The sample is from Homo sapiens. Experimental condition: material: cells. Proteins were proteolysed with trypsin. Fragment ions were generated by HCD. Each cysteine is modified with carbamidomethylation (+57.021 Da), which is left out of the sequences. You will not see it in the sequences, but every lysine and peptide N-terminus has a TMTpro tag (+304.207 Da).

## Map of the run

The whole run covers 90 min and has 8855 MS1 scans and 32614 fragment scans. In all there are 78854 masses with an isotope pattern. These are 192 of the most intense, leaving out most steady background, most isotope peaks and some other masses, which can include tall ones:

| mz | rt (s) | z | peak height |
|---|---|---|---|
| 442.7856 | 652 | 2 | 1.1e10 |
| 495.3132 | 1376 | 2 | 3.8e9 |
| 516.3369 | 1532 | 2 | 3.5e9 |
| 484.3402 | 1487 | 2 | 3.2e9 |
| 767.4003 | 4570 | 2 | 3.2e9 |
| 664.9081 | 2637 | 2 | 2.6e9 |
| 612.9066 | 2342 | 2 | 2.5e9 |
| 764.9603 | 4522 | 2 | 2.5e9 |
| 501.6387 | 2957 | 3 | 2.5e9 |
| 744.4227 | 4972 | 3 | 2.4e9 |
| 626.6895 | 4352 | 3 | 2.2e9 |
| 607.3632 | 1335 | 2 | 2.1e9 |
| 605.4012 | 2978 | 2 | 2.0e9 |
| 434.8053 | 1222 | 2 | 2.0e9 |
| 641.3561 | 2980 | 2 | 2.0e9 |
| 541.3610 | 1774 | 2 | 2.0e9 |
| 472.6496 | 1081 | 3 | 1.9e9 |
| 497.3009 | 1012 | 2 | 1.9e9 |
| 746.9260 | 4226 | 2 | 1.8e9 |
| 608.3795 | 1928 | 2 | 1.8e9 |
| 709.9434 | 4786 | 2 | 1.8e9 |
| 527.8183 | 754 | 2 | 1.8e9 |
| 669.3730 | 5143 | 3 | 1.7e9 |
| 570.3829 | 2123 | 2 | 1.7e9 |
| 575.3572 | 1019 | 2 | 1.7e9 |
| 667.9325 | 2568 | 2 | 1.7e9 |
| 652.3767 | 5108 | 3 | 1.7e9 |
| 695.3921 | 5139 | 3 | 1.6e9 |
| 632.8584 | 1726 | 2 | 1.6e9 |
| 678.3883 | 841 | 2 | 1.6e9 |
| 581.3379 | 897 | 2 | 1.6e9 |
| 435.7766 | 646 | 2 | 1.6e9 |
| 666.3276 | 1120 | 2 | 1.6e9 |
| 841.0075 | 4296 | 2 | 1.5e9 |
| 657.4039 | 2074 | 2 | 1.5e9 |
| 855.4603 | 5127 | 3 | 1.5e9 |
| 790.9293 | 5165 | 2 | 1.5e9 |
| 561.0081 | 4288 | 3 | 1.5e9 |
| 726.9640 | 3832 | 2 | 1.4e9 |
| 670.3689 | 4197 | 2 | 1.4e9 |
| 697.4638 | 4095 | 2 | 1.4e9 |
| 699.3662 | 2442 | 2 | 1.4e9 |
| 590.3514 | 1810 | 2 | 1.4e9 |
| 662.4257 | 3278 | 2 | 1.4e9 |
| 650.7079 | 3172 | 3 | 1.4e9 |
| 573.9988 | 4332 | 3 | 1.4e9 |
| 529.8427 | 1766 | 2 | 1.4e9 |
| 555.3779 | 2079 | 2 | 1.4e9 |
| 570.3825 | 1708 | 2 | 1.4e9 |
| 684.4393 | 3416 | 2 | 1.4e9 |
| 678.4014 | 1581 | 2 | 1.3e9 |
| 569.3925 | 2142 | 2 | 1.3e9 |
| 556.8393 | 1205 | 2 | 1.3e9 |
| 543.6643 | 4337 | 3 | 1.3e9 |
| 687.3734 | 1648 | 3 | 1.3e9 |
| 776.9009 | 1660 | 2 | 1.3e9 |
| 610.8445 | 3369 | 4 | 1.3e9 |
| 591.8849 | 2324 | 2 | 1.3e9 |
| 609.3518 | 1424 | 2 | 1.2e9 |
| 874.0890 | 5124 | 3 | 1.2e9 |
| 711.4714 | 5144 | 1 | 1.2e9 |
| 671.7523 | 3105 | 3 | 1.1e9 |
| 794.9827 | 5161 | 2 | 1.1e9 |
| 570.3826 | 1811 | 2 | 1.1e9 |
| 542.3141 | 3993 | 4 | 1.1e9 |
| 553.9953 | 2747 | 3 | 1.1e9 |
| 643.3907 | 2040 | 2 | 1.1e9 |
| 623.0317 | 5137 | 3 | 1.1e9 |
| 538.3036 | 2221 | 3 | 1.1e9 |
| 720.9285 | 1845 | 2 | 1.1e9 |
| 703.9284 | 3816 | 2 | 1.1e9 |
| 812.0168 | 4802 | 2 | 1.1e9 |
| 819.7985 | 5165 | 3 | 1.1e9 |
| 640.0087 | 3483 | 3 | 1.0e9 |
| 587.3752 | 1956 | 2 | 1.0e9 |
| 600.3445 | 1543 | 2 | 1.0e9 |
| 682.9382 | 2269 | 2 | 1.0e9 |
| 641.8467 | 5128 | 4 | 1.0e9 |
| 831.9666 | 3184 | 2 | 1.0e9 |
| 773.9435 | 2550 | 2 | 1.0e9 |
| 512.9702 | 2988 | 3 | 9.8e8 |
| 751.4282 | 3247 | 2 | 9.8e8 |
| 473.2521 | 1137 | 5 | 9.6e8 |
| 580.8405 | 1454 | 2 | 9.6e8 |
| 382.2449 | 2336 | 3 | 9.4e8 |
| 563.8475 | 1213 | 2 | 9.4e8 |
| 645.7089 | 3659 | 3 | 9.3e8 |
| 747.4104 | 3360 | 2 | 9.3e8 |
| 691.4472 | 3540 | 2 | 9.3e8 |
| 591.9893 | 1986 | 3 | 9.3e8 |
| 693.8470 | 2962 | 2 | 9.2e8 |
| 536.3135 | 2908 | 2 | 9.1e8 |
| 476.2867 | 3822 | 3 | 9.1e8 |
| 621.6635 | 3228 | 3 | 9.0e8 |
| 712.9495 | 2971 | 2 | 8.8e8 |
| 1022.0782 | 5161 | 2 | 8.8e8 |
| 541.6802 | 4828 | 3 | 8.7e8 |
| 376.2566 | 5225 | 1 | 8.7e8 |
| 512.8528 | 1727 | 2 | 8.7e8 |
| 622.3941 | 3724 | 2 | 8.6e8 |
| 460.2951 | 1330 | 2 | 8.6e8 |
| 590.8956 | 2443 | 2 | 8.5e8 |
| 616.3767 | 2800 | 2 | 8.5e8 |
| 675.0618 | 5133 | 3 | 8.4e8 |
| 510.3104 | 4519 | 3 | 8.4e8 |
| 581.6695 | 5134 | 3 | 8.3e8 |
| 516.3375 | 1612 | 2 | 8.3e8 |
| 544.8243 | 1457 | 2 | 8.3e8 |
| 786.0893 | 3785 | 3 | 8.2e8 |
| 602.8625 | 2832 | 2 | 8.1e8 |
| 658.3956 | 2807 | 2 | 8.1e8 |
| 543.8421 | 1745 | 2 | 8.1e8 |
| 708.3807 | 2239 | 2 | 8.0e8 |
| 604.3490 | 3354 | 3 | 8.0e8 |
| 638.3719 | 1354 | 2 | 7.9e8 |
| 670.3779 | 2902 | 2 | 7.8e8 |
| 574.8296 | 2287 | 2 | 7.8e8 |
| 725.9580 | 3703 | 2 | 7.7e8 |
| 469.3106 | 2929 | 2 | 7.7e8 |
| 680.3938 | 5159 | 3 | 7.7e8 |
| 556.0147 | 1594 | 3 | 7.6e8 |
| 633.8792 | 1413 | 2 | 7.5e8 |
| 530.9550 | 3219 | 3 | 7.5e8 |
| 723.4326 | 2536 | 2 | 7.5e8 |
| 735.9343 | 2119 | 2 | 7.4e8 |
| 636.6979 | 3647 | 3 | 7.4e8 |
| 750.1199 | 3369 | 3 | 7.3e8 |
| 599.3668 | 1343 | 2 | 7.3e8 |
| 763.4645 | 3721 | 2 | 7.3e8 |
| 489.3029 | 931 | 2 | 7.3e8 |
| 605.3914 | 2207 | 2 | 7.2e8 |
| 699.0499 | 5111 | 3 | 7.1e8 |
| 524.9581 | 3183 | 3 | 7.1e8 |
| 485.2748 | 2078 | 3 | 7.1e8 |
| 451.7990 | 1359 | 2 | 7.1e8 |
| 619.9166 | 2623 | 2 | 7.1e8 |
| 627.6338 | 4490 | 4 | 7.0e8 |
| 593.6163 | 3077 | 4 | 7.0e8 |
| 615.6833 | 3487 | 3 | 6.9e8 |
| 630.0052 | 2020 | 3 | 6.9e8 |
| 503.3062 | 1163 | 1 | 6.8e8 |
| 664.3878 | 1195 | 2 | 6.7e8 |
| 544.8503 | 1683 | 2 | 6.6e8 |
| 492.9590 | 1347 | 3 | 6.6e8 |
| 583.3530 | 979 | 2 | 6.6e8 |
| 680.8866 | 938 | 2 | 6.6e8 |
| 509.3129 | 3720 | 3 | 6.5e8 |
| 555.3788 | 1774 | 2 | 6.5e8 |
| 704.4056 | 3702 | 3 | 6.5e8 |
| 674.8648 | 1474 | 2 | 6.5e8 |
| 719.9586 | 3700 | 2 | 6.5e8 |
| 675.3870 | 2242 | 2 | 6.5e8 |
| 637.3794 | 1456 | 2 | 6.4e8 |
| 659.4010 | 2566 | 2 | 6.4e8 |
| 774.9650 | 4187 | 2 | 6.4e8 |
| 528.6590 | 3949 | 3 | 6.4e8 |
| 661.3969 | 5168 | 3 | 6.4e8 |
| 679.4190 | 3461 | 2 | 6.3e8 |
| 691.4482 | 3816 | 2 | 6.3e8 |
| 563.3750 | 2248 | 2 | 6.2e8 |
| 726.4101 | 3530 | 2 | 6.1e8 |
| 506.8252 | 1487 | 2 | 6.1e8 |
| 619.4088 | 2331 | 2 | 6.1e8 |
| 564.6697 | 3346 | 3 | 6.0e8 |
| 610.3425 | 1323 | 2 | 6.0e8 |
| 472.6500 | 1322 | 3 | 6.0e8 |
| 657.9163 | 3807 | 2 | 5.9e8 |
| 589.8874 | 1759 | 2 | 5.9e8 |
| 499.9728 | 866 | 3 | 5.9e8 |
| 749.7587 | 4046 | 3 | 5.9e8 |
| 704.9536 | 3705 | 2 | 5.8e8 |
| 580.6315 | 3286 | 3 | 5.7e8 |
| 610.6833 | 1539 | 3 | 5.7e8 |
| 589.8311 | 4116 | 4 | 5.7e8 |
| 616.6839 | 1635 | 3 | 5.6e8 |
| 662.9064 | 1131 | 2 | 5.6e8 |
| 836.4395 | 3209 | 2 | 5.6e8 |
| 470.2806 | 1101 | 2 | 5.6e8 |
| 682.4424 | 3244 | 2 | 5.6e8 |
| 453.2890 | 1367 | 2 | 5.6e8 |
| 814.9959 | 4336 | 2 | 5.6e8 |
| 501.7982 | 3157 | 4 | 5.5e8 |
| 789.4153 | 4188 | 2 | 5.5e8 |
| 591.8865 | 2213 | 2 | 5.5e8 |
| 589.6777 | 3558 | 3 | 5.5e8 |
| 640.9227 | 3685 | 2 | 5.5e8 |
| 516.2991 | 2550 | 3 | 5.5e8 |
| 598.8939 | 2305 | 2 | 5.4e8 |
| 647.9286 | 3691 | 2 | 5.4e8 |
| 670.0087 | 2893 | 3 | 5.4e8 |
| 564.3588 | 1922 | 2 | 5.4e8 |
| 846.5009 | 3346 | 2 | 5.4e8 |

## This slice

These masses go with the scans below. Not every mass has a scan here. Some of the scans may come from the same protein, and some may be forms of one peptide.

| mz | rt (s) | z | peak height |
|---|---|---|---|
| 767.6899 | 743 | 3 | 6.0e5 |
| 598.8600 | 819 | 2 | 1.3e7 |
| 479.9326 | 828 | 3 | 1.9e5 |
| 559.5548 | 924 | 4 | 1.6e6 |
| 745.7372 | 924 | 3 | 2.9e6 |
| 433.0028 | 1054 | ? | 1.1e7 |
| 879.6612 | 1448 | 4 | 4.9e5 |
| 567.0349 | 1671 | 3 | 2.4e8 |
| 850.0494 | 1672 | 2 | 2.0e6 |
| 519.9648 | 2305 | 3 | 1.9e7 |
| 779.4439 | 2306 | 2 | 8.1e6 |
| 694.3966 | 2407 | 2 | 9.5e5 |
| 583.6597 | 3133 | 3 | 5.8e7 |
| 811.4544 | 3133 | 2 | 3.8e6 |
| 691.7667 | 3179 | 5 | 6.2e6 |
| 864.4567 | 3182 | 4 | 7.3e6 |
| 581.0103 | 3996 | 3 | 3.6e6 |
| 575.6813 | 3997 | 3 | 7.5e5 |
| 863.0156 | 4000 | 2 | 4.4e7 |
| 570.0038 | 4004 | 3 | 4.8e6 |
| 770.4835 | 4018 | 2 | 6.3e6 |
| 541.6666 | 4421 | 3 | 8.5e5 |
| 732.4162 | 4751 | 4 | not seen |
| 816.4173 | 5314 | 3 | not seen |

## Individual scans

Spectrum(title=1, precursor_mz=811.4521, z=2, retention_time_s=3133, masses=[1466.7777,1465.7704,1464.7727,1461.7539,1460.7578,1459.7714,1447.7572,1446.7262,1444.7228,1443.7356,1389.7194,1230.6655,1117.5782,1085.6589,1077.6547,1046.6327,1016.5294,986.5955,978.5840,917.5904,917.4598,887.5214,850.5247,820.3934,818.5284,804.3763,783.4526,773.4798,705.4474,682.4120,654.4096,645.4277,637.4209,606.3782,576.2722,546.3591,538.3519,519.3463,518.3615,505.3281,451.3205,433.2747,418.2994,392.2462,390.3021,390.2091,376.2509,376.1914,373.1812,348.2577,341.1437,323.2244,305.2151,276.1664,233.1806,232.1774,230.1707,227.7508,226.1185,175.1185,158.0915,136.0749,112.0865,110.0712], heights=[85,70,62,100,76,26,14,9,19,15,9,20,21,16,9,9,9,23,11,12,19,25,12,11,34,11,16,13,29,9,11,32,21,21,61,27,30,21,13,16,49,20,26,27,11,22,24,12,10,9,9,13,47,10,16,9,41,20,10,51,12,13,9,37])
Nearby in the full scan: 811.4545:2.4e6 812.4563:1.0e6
ID: SITVLVEGENTR
Estimated probability: 90%
Other contenders: none in contention
Assigned peaks: imm R-NH3 at 112.0865, y1-NH3 at 158.0915, y1 at 175.1185, y2 at 276.1664, intact tag at 305.2151, y3-NH3 at 373.1812, y3 at 390.2091, b1 at 392.2462, b2 at 505.3281, y5 at 576.2722, b3 at 606.3782, b4 at 705.4474, y7 at 804.3763, b5 at 818.5284, y8 at 917.4598, b6 at 917.5904, y9 at 1016.5294, b7 at 1046.6327, b8-H2O at 1085.6589, y10 at 1117.5782, y11 at 1230.6655

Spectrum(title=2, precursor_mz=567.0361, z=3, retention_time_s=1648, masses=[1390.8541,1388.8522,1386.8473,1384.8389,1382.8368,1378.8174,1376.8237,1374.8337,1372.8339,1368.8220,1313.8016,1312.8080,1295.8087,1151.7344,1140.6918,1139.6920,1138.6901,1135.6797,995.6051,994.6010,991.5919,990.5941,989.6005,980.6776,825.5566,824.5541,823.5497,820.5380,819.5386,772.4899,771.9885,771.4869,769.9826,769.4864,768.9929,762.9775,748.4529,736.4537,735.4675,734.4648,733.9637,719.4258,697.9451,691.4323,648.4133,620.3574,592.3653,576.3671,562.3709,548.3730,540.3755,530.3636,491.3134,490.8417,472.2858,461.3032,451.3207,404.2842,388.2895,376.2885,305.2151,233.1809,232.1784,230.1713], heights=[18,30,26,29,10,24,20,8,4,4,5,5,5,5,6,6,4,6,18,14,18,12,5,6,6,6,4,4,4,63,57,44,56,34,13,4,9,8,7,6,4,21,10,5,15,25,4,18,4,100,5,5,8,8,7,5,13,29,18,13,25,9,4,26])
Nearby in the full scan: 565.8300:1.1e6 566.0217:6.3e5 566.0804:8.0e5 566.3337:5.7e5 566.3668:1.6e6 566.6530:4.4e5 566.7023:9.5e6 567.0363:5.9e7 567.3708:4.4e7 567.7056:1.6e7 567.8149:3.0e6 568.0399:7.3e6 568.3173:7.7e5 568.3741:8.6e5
ID: VSEVKPK
Estimated probability: 99%
Other contenders: none in contention
Assigned peaks: intact tag at 305.2151, a1 at 376.2885, b1 at 404.2842, y1 at 451.3207, y3²⁺ at 490.8417, b2 at 491.3134, y2-H2O at 530.3636, y4²⁺ at 540.3755, y2 at 548.3730, b5²⁺ at 576.3671, a3 at 592.3653, b3 at 620.3574, y6²⁺ at 648.4133, a4 at 691.4323, b4 at 719.4258, internal SEVK at 748.4529, y3 at 980.6776, b5 at 1151.7344, y6 at 1295.8087

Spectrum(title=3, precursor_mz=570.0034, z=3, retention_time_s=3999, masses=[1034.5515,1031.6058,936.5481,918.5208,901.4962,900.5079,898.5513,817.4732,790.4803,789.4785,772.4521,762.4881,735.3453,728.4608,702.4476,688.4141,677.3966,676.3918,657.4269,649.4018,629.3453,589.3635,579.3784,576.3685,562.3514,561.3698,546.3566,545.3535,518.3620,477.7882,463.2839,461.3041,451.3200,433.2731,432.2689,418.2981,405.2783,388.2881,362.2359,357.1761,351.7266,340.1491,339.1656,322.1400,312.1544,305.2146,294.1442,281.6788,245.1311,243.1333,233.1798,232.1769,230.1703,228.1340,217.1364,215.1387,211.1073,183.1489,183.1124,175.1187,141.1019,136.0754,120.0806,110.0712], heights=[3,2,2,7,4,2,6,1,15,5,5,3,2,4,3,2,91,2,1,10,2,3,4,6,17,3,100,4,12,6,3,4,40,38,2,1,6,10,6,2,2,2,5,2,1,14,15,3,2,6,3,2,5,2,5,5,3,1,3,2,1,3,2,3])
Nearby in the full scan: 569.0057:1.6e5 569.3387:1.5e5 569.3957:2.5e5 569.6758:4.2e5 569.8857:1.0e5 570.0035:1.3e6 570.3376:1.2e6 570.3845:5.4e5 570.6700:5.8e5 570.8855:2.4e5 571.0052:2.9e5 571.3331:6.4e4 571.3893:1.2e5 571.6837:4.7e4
ID: GALMLEN(-nh3)LQK
Estimated probability: 70%
Other contenders: none in contention
Assigned peaks: internal N(-nh3)L-CO at 183.1124, internal N(-nh3)L at 211.1073, internal LE-CO at 215.1387, internal LM-CO at 217.1364, internal LE at 243.1333, internal LM at 245.1311, y2-NH3²⁺ at 281.6788, intact tag at 305.2146, internal LEN(-nh3)-H2O at 322.1400, internal N(-nh3)LQ at 339.1656, internal LEN(-nh3) at 340.1491, b1 at 362.2359, a2 at 405.2783, b2 at 433.2731, y1 at 451.3200, a3 at 518.3620, b3 at 546.3566, y2-H2O at 561.3698, y2-NH3 at 562.3514, y2 at 579.3784, a4 at 649.4018, b4 at 677.3966, a5 at 762.4881, y4-NH3 at 772.4521, y4 at 789.4785, b5 at 790.4803, y5-H2O at 900.5079, y5 at 918.5208, y6 at 1031.6058

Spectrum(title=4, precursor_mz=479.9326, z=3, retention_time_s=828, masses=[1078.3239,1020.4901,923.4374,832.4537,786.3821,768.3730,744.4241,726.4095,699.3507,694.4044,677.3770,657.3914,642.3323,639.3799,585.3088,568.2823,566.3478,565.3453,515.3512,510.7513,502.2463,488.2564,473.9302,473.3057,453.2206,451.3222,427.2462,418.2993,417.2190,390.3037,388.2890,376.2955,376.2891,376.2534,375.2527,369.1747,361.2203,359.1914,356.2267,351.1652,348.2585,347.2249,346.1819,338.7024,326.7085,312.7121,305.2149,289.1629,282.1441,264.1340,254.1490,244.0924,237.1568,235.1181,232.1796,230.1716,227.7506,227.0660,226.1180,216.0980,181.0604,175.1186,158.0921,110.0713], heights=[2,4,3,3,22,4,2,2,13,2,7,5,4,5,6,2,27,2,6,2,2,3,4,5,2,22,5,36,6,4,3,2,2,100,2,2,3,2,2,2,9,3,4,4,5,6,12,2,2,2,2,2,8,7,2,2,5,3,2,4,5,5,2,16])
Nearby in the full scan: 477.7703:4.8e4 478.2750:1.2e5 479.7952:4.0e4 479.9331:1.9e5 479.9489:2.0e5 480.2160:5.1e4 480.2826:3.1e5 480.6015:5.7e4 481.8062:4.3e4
ID: LPHSGGPAAGGGR
Estimated probability: 99%
Other contenders: none in contention
Assigned peaks: imm H at 110.0713, y1-NH3 at 158.0921, y1 at 175.1186, internal GPA at 226.1180, y3 at 289.1629, intact tag at 305.2149, b3²⁺ at 326.7085, y4 at 346.1819, b4-H2O²⁺ at 361.2203, a1 at 390.3037, y5 at 417.2190, b1 at 418.2993, b6²⁺ at 427.2462, y11-H2O²⁺ at 453.2206, precursor-H2O³⁺ at 473.9302, y6 at 488.2564, y12²⁺ at 510.7513, b2 at 515.3512, y7-NH3 at 568.2823, y7 at 585.3088, y8 at 642.3323, y9 at 699.3507, y10-H2O at 768.3730, y10 at 786.3821, y11 at 923.4374, y12 at 1020.4901

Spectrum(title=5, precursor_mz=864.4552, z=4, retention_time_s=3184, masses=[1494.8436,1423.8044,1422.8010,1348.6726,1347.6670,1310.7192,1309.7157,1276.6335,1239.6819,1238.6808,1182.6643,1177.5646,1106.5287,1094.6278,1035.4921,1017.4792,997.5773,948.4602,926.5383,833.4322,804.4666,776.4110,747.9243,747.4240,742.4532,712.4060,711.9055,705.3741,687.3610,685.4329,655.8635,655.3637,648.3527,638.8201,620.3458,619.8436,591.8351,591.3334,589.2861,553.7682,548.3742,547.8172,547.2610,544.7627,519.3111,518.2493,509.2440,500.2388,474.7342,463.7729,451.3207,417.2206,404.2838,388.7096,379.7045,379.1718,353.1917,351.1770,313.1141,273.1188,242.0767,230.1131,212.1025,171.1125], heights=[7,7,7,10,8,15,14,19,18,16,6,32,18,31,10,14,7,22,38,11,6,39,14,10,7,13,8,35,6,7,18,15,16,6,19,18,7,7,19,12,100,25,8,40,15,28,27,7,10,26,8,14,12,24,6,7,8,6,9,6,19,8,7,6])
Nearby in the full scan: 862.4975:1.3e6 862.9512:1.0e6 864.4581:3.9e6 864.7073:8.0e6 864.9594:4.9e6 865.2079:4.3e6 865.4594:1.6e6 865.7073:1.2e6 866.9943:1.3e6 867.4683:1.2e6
ID: VDEGAGDSAAVASGGAQTLALAGSPAPSGHPK
Estimated probability: 99%
Other contenders: none in contention
Assigned peaks: internal AV at 171.1125, internal QT-H2O at 212.1025, internal QT at 230.1131, internal ASGG at 273.1188, internal PSGH at 379.1718, b1 at 404.2838, y1 at 451.3207, y6²⁺ at 463.7729, b2 at 519.3111, internal PAPSGH at 547.2610, y8²⁺ at 547.8172, y2 at 548.3742, y9²⁺ at 591.3334, y9²⁺+i at 591.8351, y10²⁺ at 619.8436, y10²⁺+i at 620.3458, b3 at 648.3527, y11²⁺ at 655.3637, y11²⁺+i at 655.8635, y3 at 685.4329, b4-H2O at 687.3610, b4 at 705.3741, y12²⁺ at 711.9055, y12²⁺+i at 712.4060, y4 at 742.4532, y13²⁺ at 747.4240, y13²⁺+i at 747.9243, b5 at 776.4110, b6 at 833.4322, y6 at 926.5383, b7 at 948.4602, y7 at 997.5773, b8-H2O at 1017.4792, b8 at 1035.4921, y8 at 1094.6278, b9 at 1106.5287, b10 at 1177.5646, y10 at 1238.6808, y10+i at 1239.6819, b11 at 1276.6335, y11 at 1309.7157, y11+i at 1310.7192, b12 at 1347.6670, b12+i at 1348.6726, y12 at 1422.8010, y12+i at 1423.8044

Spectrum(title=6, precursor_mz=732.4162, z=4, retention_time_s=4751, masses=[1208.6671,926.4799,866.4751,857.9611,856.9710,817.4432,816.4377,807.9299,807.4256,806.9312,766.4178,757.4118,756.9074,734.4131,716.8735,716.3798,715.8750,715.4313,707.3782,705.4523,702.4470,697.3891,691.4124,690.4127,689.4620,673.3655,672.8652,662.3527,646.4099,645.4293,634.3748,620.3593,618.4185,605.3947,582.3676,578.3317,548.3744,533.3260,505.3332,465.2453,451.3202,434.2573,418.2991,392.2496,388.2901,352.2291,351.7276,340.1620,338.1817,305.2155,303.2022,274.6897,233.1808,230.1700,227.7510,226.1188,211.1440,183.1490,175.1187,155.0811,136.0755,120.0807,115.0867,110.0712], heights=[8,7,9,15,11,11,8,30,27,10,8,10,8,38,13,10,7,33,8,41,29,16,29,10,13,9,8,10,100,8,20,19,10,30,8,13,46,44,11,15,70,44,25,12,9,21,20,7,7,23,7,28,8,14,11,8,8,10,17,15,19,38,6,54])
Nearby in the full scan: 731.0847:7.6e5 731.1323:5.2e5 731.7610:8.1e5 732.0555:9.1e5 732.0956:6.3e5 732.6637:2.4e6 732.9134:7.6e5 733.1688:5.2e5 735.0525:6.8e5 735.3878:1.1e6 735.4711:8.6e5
ID: CPGPIITYHSVTVPLVGEPGPK
Estimated probability: 80%
Other contenders: none in contention
Assigned peaks: imm H at 110.0712, imm Y at 136.0755, y2²⁺ at 274.6897, y3²⁺ at 303.2022, intact tag at 305.2155, y4²⁺ at 351.7276, y1 at 451.3202, b1 at 465.2453, y2 at 548.3744, y3 at 605.3947, y11-H2O²⁺ at 690.4127, y4 at 702.4470, b10²⁺ at 715.8750, b4 at 716.3798, b12-H2O²⁺ at 806.9312

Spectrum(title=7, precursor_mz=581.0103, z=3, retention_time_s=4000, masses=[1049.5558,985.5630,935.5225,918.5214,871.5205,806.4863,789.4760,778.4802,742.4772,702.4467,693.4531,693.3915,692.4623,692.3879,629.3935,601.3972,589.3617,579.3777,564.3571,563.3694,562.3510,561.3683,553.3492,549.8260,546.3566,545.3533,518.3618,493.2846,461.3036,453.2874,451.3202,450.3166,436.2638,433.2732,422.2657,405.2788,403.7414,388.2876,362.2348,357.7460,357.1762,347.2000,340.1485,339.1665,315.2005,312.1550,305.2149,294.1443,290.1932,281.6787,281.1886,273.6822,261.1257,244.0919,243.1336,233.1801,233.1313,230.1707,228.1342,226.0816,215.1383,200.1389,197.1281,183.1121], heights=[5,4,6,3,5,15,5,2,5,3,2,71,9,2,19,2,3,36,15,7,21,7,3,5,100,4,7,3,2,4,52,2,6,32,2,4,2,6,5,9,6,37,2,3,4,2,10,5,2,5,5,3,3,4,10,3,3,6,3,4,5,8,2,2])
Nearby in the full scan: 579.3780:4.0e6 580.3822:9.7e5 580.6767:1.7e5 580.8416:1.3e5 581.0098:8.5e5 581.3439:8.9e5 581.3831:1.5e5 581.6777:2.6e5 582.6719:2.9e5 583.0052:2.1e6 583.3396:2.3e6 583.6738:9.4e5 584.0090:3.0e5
ID: GALM(ox)LENLQK
Estimated probability: 99%
Other contenders: none in contention
Assigned peaks: internal NL-CO at 200.1389, internal LE-CO at 215.1383, internal EN-H2O at 226.0816, internal NL at 228.1342, internal LM(ox)-CO at 233.1313, internal LE at 243.1336, internal EN at 244.0919, internal LM(ox) at 261.1257, y2-NH3²⁺ at 281.6787, y2²⁺ at 290.1932, intact tag at 305.2149, internal LEN-H2O at 339.1665, internal LEN at 357.1762, b1 at 362.2348, a2 at 405.2788, b2 at 433.2732, y1 at 451.3202, a3 at 518.3618, b3 at 546.3566, y2-H2O at 561.3683, y2-NH3 at 562.3510, y2 at 579.3777, b4-CH4SO at 629.3935, y3 at 692.4623, b4 at 693.3915, b5-CH4SO at 742.4772, y4-NH3 at 789.4760, b6-CH4SO at 871.5205, y5-NH3 at 918.5214, b6 at 935.5225, b7-CH4SO at 985.5630, b7 at 1049.5558

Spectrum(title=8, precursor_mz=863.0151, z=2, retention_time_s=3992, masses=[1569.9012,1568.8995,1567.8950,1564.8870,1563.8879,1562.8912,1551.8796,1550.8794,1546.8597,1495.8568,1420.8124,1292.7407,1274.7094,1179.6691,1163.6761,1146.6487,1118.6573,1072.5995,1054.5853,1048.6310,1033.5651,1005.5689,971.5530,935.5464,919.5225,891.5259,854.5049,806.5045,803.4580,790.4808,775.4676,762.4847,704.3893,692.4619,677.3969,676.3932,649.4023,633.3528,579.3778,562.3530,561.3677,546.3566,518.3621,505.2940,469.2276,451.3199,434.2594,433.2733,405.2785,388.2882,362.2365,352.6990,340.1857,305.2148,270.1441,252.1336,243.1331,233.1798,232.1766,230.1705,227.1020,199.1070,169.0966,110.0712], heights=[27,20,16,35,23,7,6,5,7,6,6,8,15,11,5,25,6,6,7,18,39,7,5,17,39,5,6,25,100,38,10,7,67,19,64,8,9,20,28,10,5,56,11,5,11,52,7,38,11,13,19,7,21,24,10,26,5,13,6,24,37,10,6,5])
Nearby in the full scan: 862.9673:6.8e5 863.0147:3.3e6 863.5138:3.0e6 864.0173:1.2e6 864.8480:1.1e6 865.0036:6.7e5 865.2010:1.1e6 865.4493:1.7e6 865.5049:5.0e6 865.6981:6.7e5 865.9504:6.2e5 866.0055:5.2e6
Compared with scan 7, the neutral mass is about 15.99 Da lighter. Shared peaks include scan 7's b1, b2, b3, y1, y2 and y3. Shifted by that mass: scan 7's b4 to 677.3969, b6 to 919.5225, b7 to 1033.5651.
ID: GALMLENLQK
Estimated probability: 99%
Other contenders: none in contention
Assigned peaks: internal LE at 243.1331, intact tag at 305.2148, b1 at 362.2365, a2 at 405.2785, b2 at 433.2733, y1 at 451.3199, a3 at 518.3621, b3 at 546.3566, y2-H2O at 561.3677, y2-NH3 at 562.3530, y2 at 579.3778, a4 at 649.4023, b4 at 677.3969, y3 at 692.4619, a5 at 762.4847, b5 at 790.4808, y4 at 806.5045, precursor-NH3²⁺ at 854.5049, a6 at 891.5259, b6 at 919.5225, y5 at 935.5464, a7 at 1005.5689, b7 at 1033.5651, y6 at 1048.6310, a8 at 1118.6573, b8 at 1146.6487, y7 at 1179.6691, b9 at 1274.7094

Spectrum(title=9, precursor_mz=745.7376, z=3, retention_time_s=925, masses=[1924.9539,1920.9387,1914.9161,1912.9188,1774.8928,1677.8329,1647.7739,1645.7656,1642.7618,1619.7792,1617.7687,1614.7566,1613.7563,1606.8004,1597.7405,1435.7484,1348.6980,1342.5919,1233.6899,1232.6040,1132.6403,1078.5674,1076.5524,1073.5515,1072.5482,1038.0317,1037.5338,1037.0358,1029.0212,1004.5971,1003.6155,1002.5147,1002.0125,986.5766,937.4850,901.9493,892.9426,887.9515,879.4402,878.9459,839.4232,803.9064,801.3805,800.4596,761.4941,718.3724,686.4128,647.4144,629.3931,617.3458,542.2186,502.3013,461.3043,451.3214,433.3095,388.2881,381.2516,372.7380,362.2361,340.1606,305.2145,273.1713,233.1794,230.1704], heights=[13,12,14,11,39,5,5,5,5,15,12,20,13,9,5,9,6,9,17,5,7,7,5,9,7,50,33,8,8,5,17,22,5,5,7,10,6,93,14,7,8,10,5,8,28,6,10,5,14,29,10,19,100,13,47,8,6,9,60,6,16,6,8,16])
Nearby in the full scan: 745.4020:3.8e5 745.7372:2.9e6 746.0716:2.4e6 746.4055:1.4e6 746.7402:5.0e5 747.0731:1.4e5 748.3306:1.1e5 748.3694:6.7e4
ID: GVPAGNSDTEGGQPGRK
Estimated probability: 99%
Other contenders: none in contention
Assigned peaks: intact tag at 305.2145, internal PAGN at 340.1606, b1 at 362.2361, y4-NH3²⁺ at 372.7380, y4²⁺ at 381.2516, a2 at 433.3095, y1 at 451.3214, b2 at 461.3043, y7²⁺ at 502.3013, internal PAGNSD at 542.2186, y9²⁺ at 617.3458, b4 at 629.3931, y3-NH3 at 647.4144, b5 at 686.4128, y11²⁺ at 718.3724, y4 at 761.4941, b6 at 800.4596, y13²⁺ at 803.9064, y14²⁺ at 839.4232, y15-H2O²⁺ at 878.9459, y15-NH3²⁺ at 879.4402, y15²⁺ at 887.9515, b16²⁺ at 892.9426, y16²⁺ at 937.4850, y7-NH3 at 986.5766, b8 at 1002.5147, y8 at 1132.6403, b10 at 1232.6040, y9 at 1233.6899, y10 at 1348.6980, y11 at 1435.7484, y13 at 1606.8004, y14 at 1677.8329, y15 at 1774.8928

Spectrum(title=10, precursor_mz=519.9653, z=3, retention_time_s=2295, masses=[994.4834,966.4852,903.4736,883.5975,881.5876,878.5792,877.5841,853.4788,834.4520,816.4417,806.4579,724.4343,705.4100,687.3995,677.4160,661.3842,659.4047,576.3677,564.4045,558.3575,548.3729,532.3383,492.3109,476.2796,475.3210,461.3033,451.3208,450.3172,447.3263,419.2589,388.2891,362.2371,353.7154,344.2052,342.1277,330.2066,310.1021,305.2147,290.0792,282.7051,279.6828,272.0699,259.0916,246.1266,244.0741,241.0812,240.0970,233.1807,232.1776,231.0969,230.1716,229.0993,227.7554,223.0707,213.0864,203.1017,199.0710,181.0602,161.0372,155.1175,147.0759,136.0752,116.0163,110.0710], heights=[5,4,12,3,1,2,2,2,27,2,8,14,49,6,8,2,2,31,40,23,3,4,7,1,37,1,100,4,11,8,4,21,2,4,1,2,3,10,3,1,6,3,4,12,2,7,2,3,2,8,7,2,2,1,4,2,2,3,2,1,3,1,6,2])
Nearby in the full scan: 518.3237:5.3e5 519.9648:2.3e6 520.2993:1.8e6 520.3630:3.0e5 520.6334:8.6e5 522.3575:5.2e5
ID: GITEECLK
Estimated probability: 99%
Other contenders: none in contention
Assigned peaks: internal TE-CO at 203.1017, internal TE-H2O at 213.0864, internal TE at 231.0969, internal EE-H2O at 241.0812, internal EE at 259.0916, internal EC-H2O at 272.0699, y2²⁺ at 282.7051, internal EC at 290.0792, intact tag at 305.2147, b1 at 362.2371, a2 at 447.3263, y1 at 451.3208, b2 at 475.3210, a3 at 548.3729, b3-H2O at 558.3575, y2 at 564.4045, b3 at 576.3677, a4 at 677.4160, b4-H2O at 687.3995, b4 at 705.4100, y3 at 724.4343, a5 at 806.4579, b5-H2O at 816.4417, b5 at 834.4520, y4 at 853.4788, a6 at 966.4852, b6 at 994.4834

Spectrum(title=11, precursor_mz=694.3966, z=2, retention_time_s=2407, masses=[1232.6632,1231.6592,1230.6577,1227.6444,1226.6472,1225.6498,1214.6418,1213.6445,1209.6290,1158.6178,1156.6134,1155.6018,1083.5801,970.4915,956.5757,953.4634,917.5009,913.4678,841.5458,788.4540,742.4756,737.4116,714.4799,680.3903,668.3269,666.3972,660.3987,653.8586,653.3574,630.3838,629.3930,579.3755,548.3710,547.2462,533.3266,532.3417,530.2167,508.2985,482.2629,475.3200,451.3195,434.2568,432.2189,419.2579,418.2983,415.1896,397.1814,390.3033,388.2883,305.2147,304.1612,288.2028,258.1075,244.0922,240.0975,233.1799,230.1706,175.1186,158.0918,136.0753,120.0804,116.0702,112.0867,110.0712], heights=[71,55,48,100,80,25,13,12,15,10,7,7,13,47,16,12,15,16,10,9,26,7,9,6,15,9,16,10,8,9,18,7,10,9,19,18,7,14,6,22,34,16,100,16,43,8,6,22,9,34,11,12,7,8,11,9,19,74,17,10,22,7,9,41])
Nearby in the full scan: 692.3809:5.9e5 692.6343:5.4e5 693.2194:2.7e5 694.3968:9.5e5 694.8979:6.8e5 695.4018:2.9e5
ID: LGPGLVDQER
Estimated probability: 99%
Other contenders: none in contention
Assigned peaks: imm R-NH3 at 112.0867, y1-NH3 at 158.0918, y1 at 175.1186, y2 at 304.1612, intact tag at 305.2147, a1 at 390.3033, y3-NH3 at 415.1896, b1 at 418.2983, y3 at 432.2189, b2 at 475.3200, internal PGLVD at 482.2629, y4-NH3 at 530.2167, y4 at 547.2462, b4 at 629.3930, a5 at 714.4799, b5 at 742.4756, b6 at 841.5458, y8 at 913.4678, y9-NH3 at 953.4634, b7 at 956.5757, y9 at 970.4915

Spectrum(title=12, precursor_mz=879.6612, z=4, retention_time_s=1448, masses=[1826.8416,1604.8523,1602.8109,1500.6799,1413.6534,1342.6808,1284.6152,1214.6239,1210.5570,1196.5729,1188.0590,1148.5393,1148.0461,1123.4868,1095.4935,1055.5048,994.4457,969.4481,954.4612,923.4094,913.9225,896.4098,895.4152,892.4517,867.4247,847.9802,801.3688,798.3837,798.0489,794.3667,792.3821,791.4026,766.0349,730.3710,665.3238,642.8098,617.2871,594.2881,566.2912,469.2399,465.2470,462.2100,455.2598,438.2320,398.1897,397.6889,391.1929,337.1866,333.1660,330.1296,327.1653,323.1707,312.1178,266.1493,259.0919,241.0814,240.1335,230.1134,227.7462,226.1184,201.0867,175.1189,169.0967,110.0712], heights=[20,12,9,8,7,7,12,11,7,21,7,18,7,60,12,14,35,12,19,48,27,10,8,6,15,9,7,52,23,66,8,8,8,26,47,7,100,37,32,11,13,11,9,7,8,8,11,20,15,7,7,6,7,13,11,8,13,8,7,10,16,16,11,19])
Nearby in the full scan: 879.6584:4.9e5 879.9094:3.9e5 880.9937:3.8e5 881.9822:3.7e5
ID: CEAEEAEPPAATQPQTSETQTSHLPESER as its M+1 isotope
Estimated probability: 99%
Other contenders: none in contention
Assigned peaks: imm H at 110.0712, internal PA at 169.0967, y1 at 175.1189, internal EA at 201.0867, internal QP at 226.1184, internal TQ at 230.1134, internal PAA at 240.1335, internal EE-H2O at 241.0814, internal EE at 259.0919, internal PPA at 266.1493, internal EAE-H2O at 312.1178, internal TQP at 327.1653, internal EAE at 330.1296, internal PPAA at 337.1866, y3 at 391.1929, internal PPAAT at 438.2320, b1 at 465.2470, internal PAATQ at 469.2399, a2 at 566.2912, b2 at 594.2881, y5 at 617.2871, y11²⁺ at 642.8098, b3 at 665.3238, y6 at 730.3710, b4 at 794.3667, y22³⁺ at 798.0489, y22³⁺+i at 798.3837, y14²⁺ at 801.3688, y7 at 867.4247, a5 at 895.4152, y16²⁺ at 913.9225, b5 at 923.4094, y8 at 954.4612, y17-NH3²⁺ at 969.4481, b6 at 994.4457, y9 at 1055.5048, a7 at 1095.4935, b7 at 1123.4868, y21²⁺ at 1148.0461, y21²⁺+i at 1148.5393, y22-NH3²⁺ at 1188.0590, y22²⁺ at 1196.5729, y11 at 1284.6152, y12 at 1413.6534, y13 at 1500.6799, y16 at 1826.8416

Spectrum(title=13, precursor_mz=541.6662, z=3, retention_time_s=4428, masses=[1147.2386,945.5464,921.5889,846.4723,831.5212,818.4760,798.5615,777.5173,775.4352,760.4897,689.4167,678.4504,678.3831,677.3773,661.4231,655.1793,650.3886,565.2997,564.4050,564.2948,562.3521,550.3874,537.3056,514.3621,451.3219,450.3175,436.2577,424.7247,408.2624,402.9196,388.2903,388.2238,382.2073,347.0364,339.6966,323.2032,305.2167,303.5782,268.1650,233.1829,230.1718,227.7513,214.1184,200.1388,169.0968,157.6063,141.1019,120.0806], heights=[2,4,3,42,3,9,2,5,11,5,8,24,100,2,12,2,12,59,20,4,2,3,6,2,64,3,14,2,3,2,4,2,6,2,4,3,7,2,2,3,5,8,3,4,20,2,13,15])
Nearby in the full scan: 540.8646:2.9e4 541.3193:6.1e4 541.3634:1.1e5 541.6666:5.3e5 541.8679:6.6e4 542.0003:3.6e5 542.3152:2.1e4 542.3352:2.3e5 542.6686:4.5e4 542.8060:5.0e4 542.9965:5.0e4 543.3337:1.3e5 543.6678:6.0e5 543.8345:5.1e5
ID: MELPAVNLK
Estimated probability: 99%
Other contenders: none in contention
Assigned peaks: internal PA-CO at 141.1019, internal PA at 169.0968, internal VN at 214.1184, internal PAV at 268.1650, intact tag at 305.2167, internal PAVN at 382.2073, a1 at 408.2624, b1 at 436.2577, y1 at 451.3219, a2 at 537.3056, y2 at 564.4050, b2 at 565.2997, a3 at 650.3886, y3-NH3 at 661.4231, b3 at 678.3831, y3 at 678.4504, y4-NH3 at 760.4897, b4 at 775.4352, y4 at 777.5173, a5 at 818.4760, y5-NH3 at 831.5212, b5 at 846.4723, b6 at 945.5464

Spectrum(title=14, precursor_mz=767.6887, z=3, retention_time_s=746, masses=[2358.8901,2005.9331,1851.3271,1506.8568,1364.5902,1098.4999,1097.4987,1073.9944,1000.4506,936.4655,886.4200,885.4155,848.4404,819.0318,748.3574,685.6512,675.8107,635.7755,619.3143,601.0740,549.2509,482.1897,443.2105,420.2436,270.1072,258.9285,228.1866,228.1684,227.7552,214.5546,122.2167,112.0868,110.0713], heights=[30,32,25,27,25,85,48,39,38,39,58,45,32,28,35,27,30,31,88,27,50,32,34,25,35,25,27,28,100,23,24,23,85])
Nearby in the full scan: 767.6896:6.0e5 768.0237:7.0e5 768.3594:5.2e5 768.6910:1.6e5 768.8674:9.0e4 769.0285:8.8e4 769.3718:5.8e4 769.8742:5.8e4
ID: VEEEGSPGDPDHEASTQGR
Estimated probability: 90%
Other contenders: none in contention
Assigned peaks: imm H at 110.0713, imm R-NH3 at 112.0868, internal PGD at 270.1072, y8²⁺ at 443.2105, internal PGDPD at 482.1897, y10²⁺ at 549.2509, y6 at 619.3143, y7 at 748.3574, y8 at 885.4155, y9 at 1000.4506, y10 at 1097.4987

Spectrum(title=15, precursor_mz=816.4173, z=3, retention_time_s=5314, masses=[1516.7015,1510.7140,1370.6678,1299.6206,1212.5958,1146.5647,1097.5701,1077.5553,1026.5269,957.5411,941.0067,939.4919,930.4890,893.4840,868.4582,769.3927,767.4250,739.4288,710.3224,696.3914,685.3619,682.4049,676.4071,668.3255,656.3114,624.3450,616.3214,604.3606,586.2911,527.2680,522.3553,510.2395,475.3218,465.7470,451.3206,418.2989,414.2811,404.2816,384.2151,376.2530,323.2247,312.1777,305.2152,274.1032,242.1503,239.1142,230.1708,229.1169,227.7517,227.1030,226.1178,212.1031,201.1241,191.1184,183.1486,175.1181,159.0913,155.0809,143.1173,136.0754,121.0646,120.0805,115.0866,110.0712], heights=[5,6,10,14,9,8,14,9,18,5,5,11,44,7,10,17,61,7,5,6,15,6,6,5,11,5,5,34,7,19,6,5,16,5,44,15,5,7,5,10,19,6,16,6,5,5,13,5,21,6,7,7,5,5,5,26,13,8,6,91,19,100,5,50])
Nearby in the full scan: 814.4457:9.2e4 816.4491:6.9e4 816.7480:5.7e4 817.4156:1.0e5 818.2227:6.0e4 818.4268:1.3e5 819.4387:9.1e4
ID: AVEYYFASDASAVIEHTNR
Estimated probability: 90%
Other contenders: none in contention
Assigned peaks: imm H at 110.0712, imm F at 120.0805, imm Y at 136.0754, y1 at 175.1181, internal VE-CO at 201.1241, internal VE at 229.1169, internal HT at 239.1142, internal ASD at 274.1032, intact tag at 305.2152, b1 at 376.2530, b2 at 475.3218, y4-NH3 at 510.2395, y4 at 527.2680, b3 at 604.3606, y5 at 656.3114, a4 at 739.4288, b4 at 767.4250, y6 at 769.3927, y7 at 868.4582, b5 at 930.4890, y8 at 939.4919, y9 at 1026.5269, b6 at 1077.5553, y10 at 1097.5701, y11 at 1212.5958, y12 at 1299.6206, y13 at 1370.6678

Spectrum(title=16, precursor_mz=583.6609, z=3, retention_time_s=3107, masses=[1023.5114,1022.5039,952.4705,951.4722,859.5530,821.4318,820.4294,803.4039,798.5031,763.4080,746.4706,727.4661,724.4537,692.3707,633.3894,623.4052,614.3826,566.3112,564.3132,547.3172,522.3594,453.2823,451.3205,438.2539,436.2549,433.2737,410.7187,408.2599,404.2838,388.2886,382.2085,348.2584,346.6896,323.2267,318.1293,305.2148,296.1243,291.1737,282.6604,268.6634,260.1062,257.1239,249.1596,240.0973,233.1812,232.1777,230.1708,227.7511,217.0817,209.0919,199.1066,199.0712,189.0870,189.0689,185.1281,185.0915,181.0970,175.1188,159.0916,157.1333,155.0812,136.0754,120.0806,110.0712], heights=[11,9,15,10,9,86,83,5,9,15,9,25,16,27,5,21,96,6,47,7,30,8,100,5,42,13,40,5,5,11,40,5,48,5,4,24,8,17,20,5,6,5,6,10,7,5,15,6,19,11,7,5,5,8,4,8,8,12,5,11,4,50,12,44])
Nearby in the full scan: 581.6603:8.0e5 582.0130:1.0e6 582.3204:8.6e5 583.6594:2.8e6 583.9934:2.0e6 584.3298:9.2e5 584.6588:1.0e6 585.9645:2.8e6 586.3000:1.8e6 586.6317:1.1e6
ID: MQQAGMALYK
Estimated probability: 99%
Other contenders: none in contention
Assigned peaks: imm Y at 136.0754, internal AL-CO at 157.1333, internal AL at 185.1281, internal GM at 189.0689, internal QQ at 257.1239, internal AGM at 260.1062, intact tag at 305.2148, a1 at 408.2599, b1 at 436.2549, y1 at 451.3205, b2 at 564.3132, y2 at 614.3826, b3 at 692.3707, y3 at 727.4661, b4 at 763.4080, y4 at 798.5031, b5-NH3 at 803.4039, b5 at 820.4294, b5+i at 821.4318, b6 at 951.4722, b7 at 1022.5039, b7+i at 1023.5114

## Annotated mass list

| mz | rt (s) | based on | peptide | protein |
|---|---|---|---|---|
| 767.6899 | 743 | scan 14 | VEEEGSPGDPDHEASTQGR | OGFR |
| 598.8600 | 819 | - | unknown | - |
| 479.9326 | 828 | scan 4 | LPHSGGPAAGGGR | TNRC18 |
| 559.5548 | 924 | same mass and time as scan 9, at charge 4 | GVPAGNSDTEGGQPGRK | ACIN1 |
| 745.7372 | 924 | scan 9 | GVPAGNSDTEGGQPGRK | ACIN1 |
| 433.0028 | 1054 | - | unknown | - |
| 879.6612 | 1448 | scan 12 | CEAEEAEPPAATQPQTSETQTSHLPESER as its M+1 isotope | ACIN1 |
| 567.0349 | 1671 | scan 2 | VSEVKPK | MCM7 |
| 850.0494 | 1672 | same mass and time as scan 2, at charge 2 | VSEVKPK | MCM7 |
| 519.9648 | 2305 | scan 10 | GITEECLK | ACIN1 |
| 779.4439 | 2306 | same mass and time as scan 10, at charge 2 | GITEECLK | ACIN1 |
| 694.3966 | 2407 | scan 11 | LGPGLVDQER | TNRC18 |
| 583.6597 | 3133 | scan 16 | MQQAGMALYK | NAA25 |
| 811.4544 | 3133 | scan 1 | SITVLVEGENTR | MCM7 |
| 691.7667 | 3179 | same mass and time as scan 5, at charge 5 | VDEGAGDSAAVASGGAQTLALAGSPAPSGHPK | OGFR |
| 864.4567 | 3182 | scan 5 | VDEGAGDSAAVASGGAQTLALAGSPAPSGHPK | OGFR |
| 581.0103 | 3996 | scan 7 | GALM(ox)LENLQK | ACIN1 |
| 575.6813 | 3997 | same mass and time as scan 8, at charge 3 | GALMLENLQK | ACIN1 |
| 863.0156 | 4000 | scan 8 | GALMLENLQK | ACIN1 |
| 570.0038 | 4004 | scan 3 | GALMLEN(-nh3)LQK (uncertain) | ACIN1, if the peptide is right |
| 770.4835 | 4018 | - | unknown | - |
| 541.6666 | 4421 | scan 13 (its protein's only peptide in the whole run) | MELPAVNLK | AGTRAP (rests on one peptide) |
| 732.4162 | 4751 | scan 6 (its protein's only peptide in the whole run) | CPGPIITYHSVTVPLVGEPGPK (uncertain) | VPS72, if the peptide is right (rests on one peptide) |
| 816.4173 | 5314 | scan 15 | AVEYYFASDASAVIEHTNR | GFPT1 |

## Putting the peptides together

- Scans 1 and 2: 2 peptides of DNA replication licensing factor MCM7 (MCM7, P33993). These scans cover residues 170-176 and 252-263 of its 719 residues.
- Scans 4 and 11: 2 peptides of Trinucleotide repeat-containing gene 18 protein (TNRC18, O15417). These scans cover residues 637-649 and 700-709 of its 2968 residues.
- Scans 5 and 14: 2 peptides of Opioid growth factor receptor (OGFR, Q9NZT2). These scans cover residues 310-328 and 461-492 of its 677 residues.
- Scans 7, 8, 9, 10 and 12: 4 peptides of Apoptotic chromatin condensation inducer in the nucleus (ACIN1, Q9UKV3). These scans cover residues 104-113, 541-548, 733-761 and 832-848 of its 1341 residues. Scan 3 may belong here too.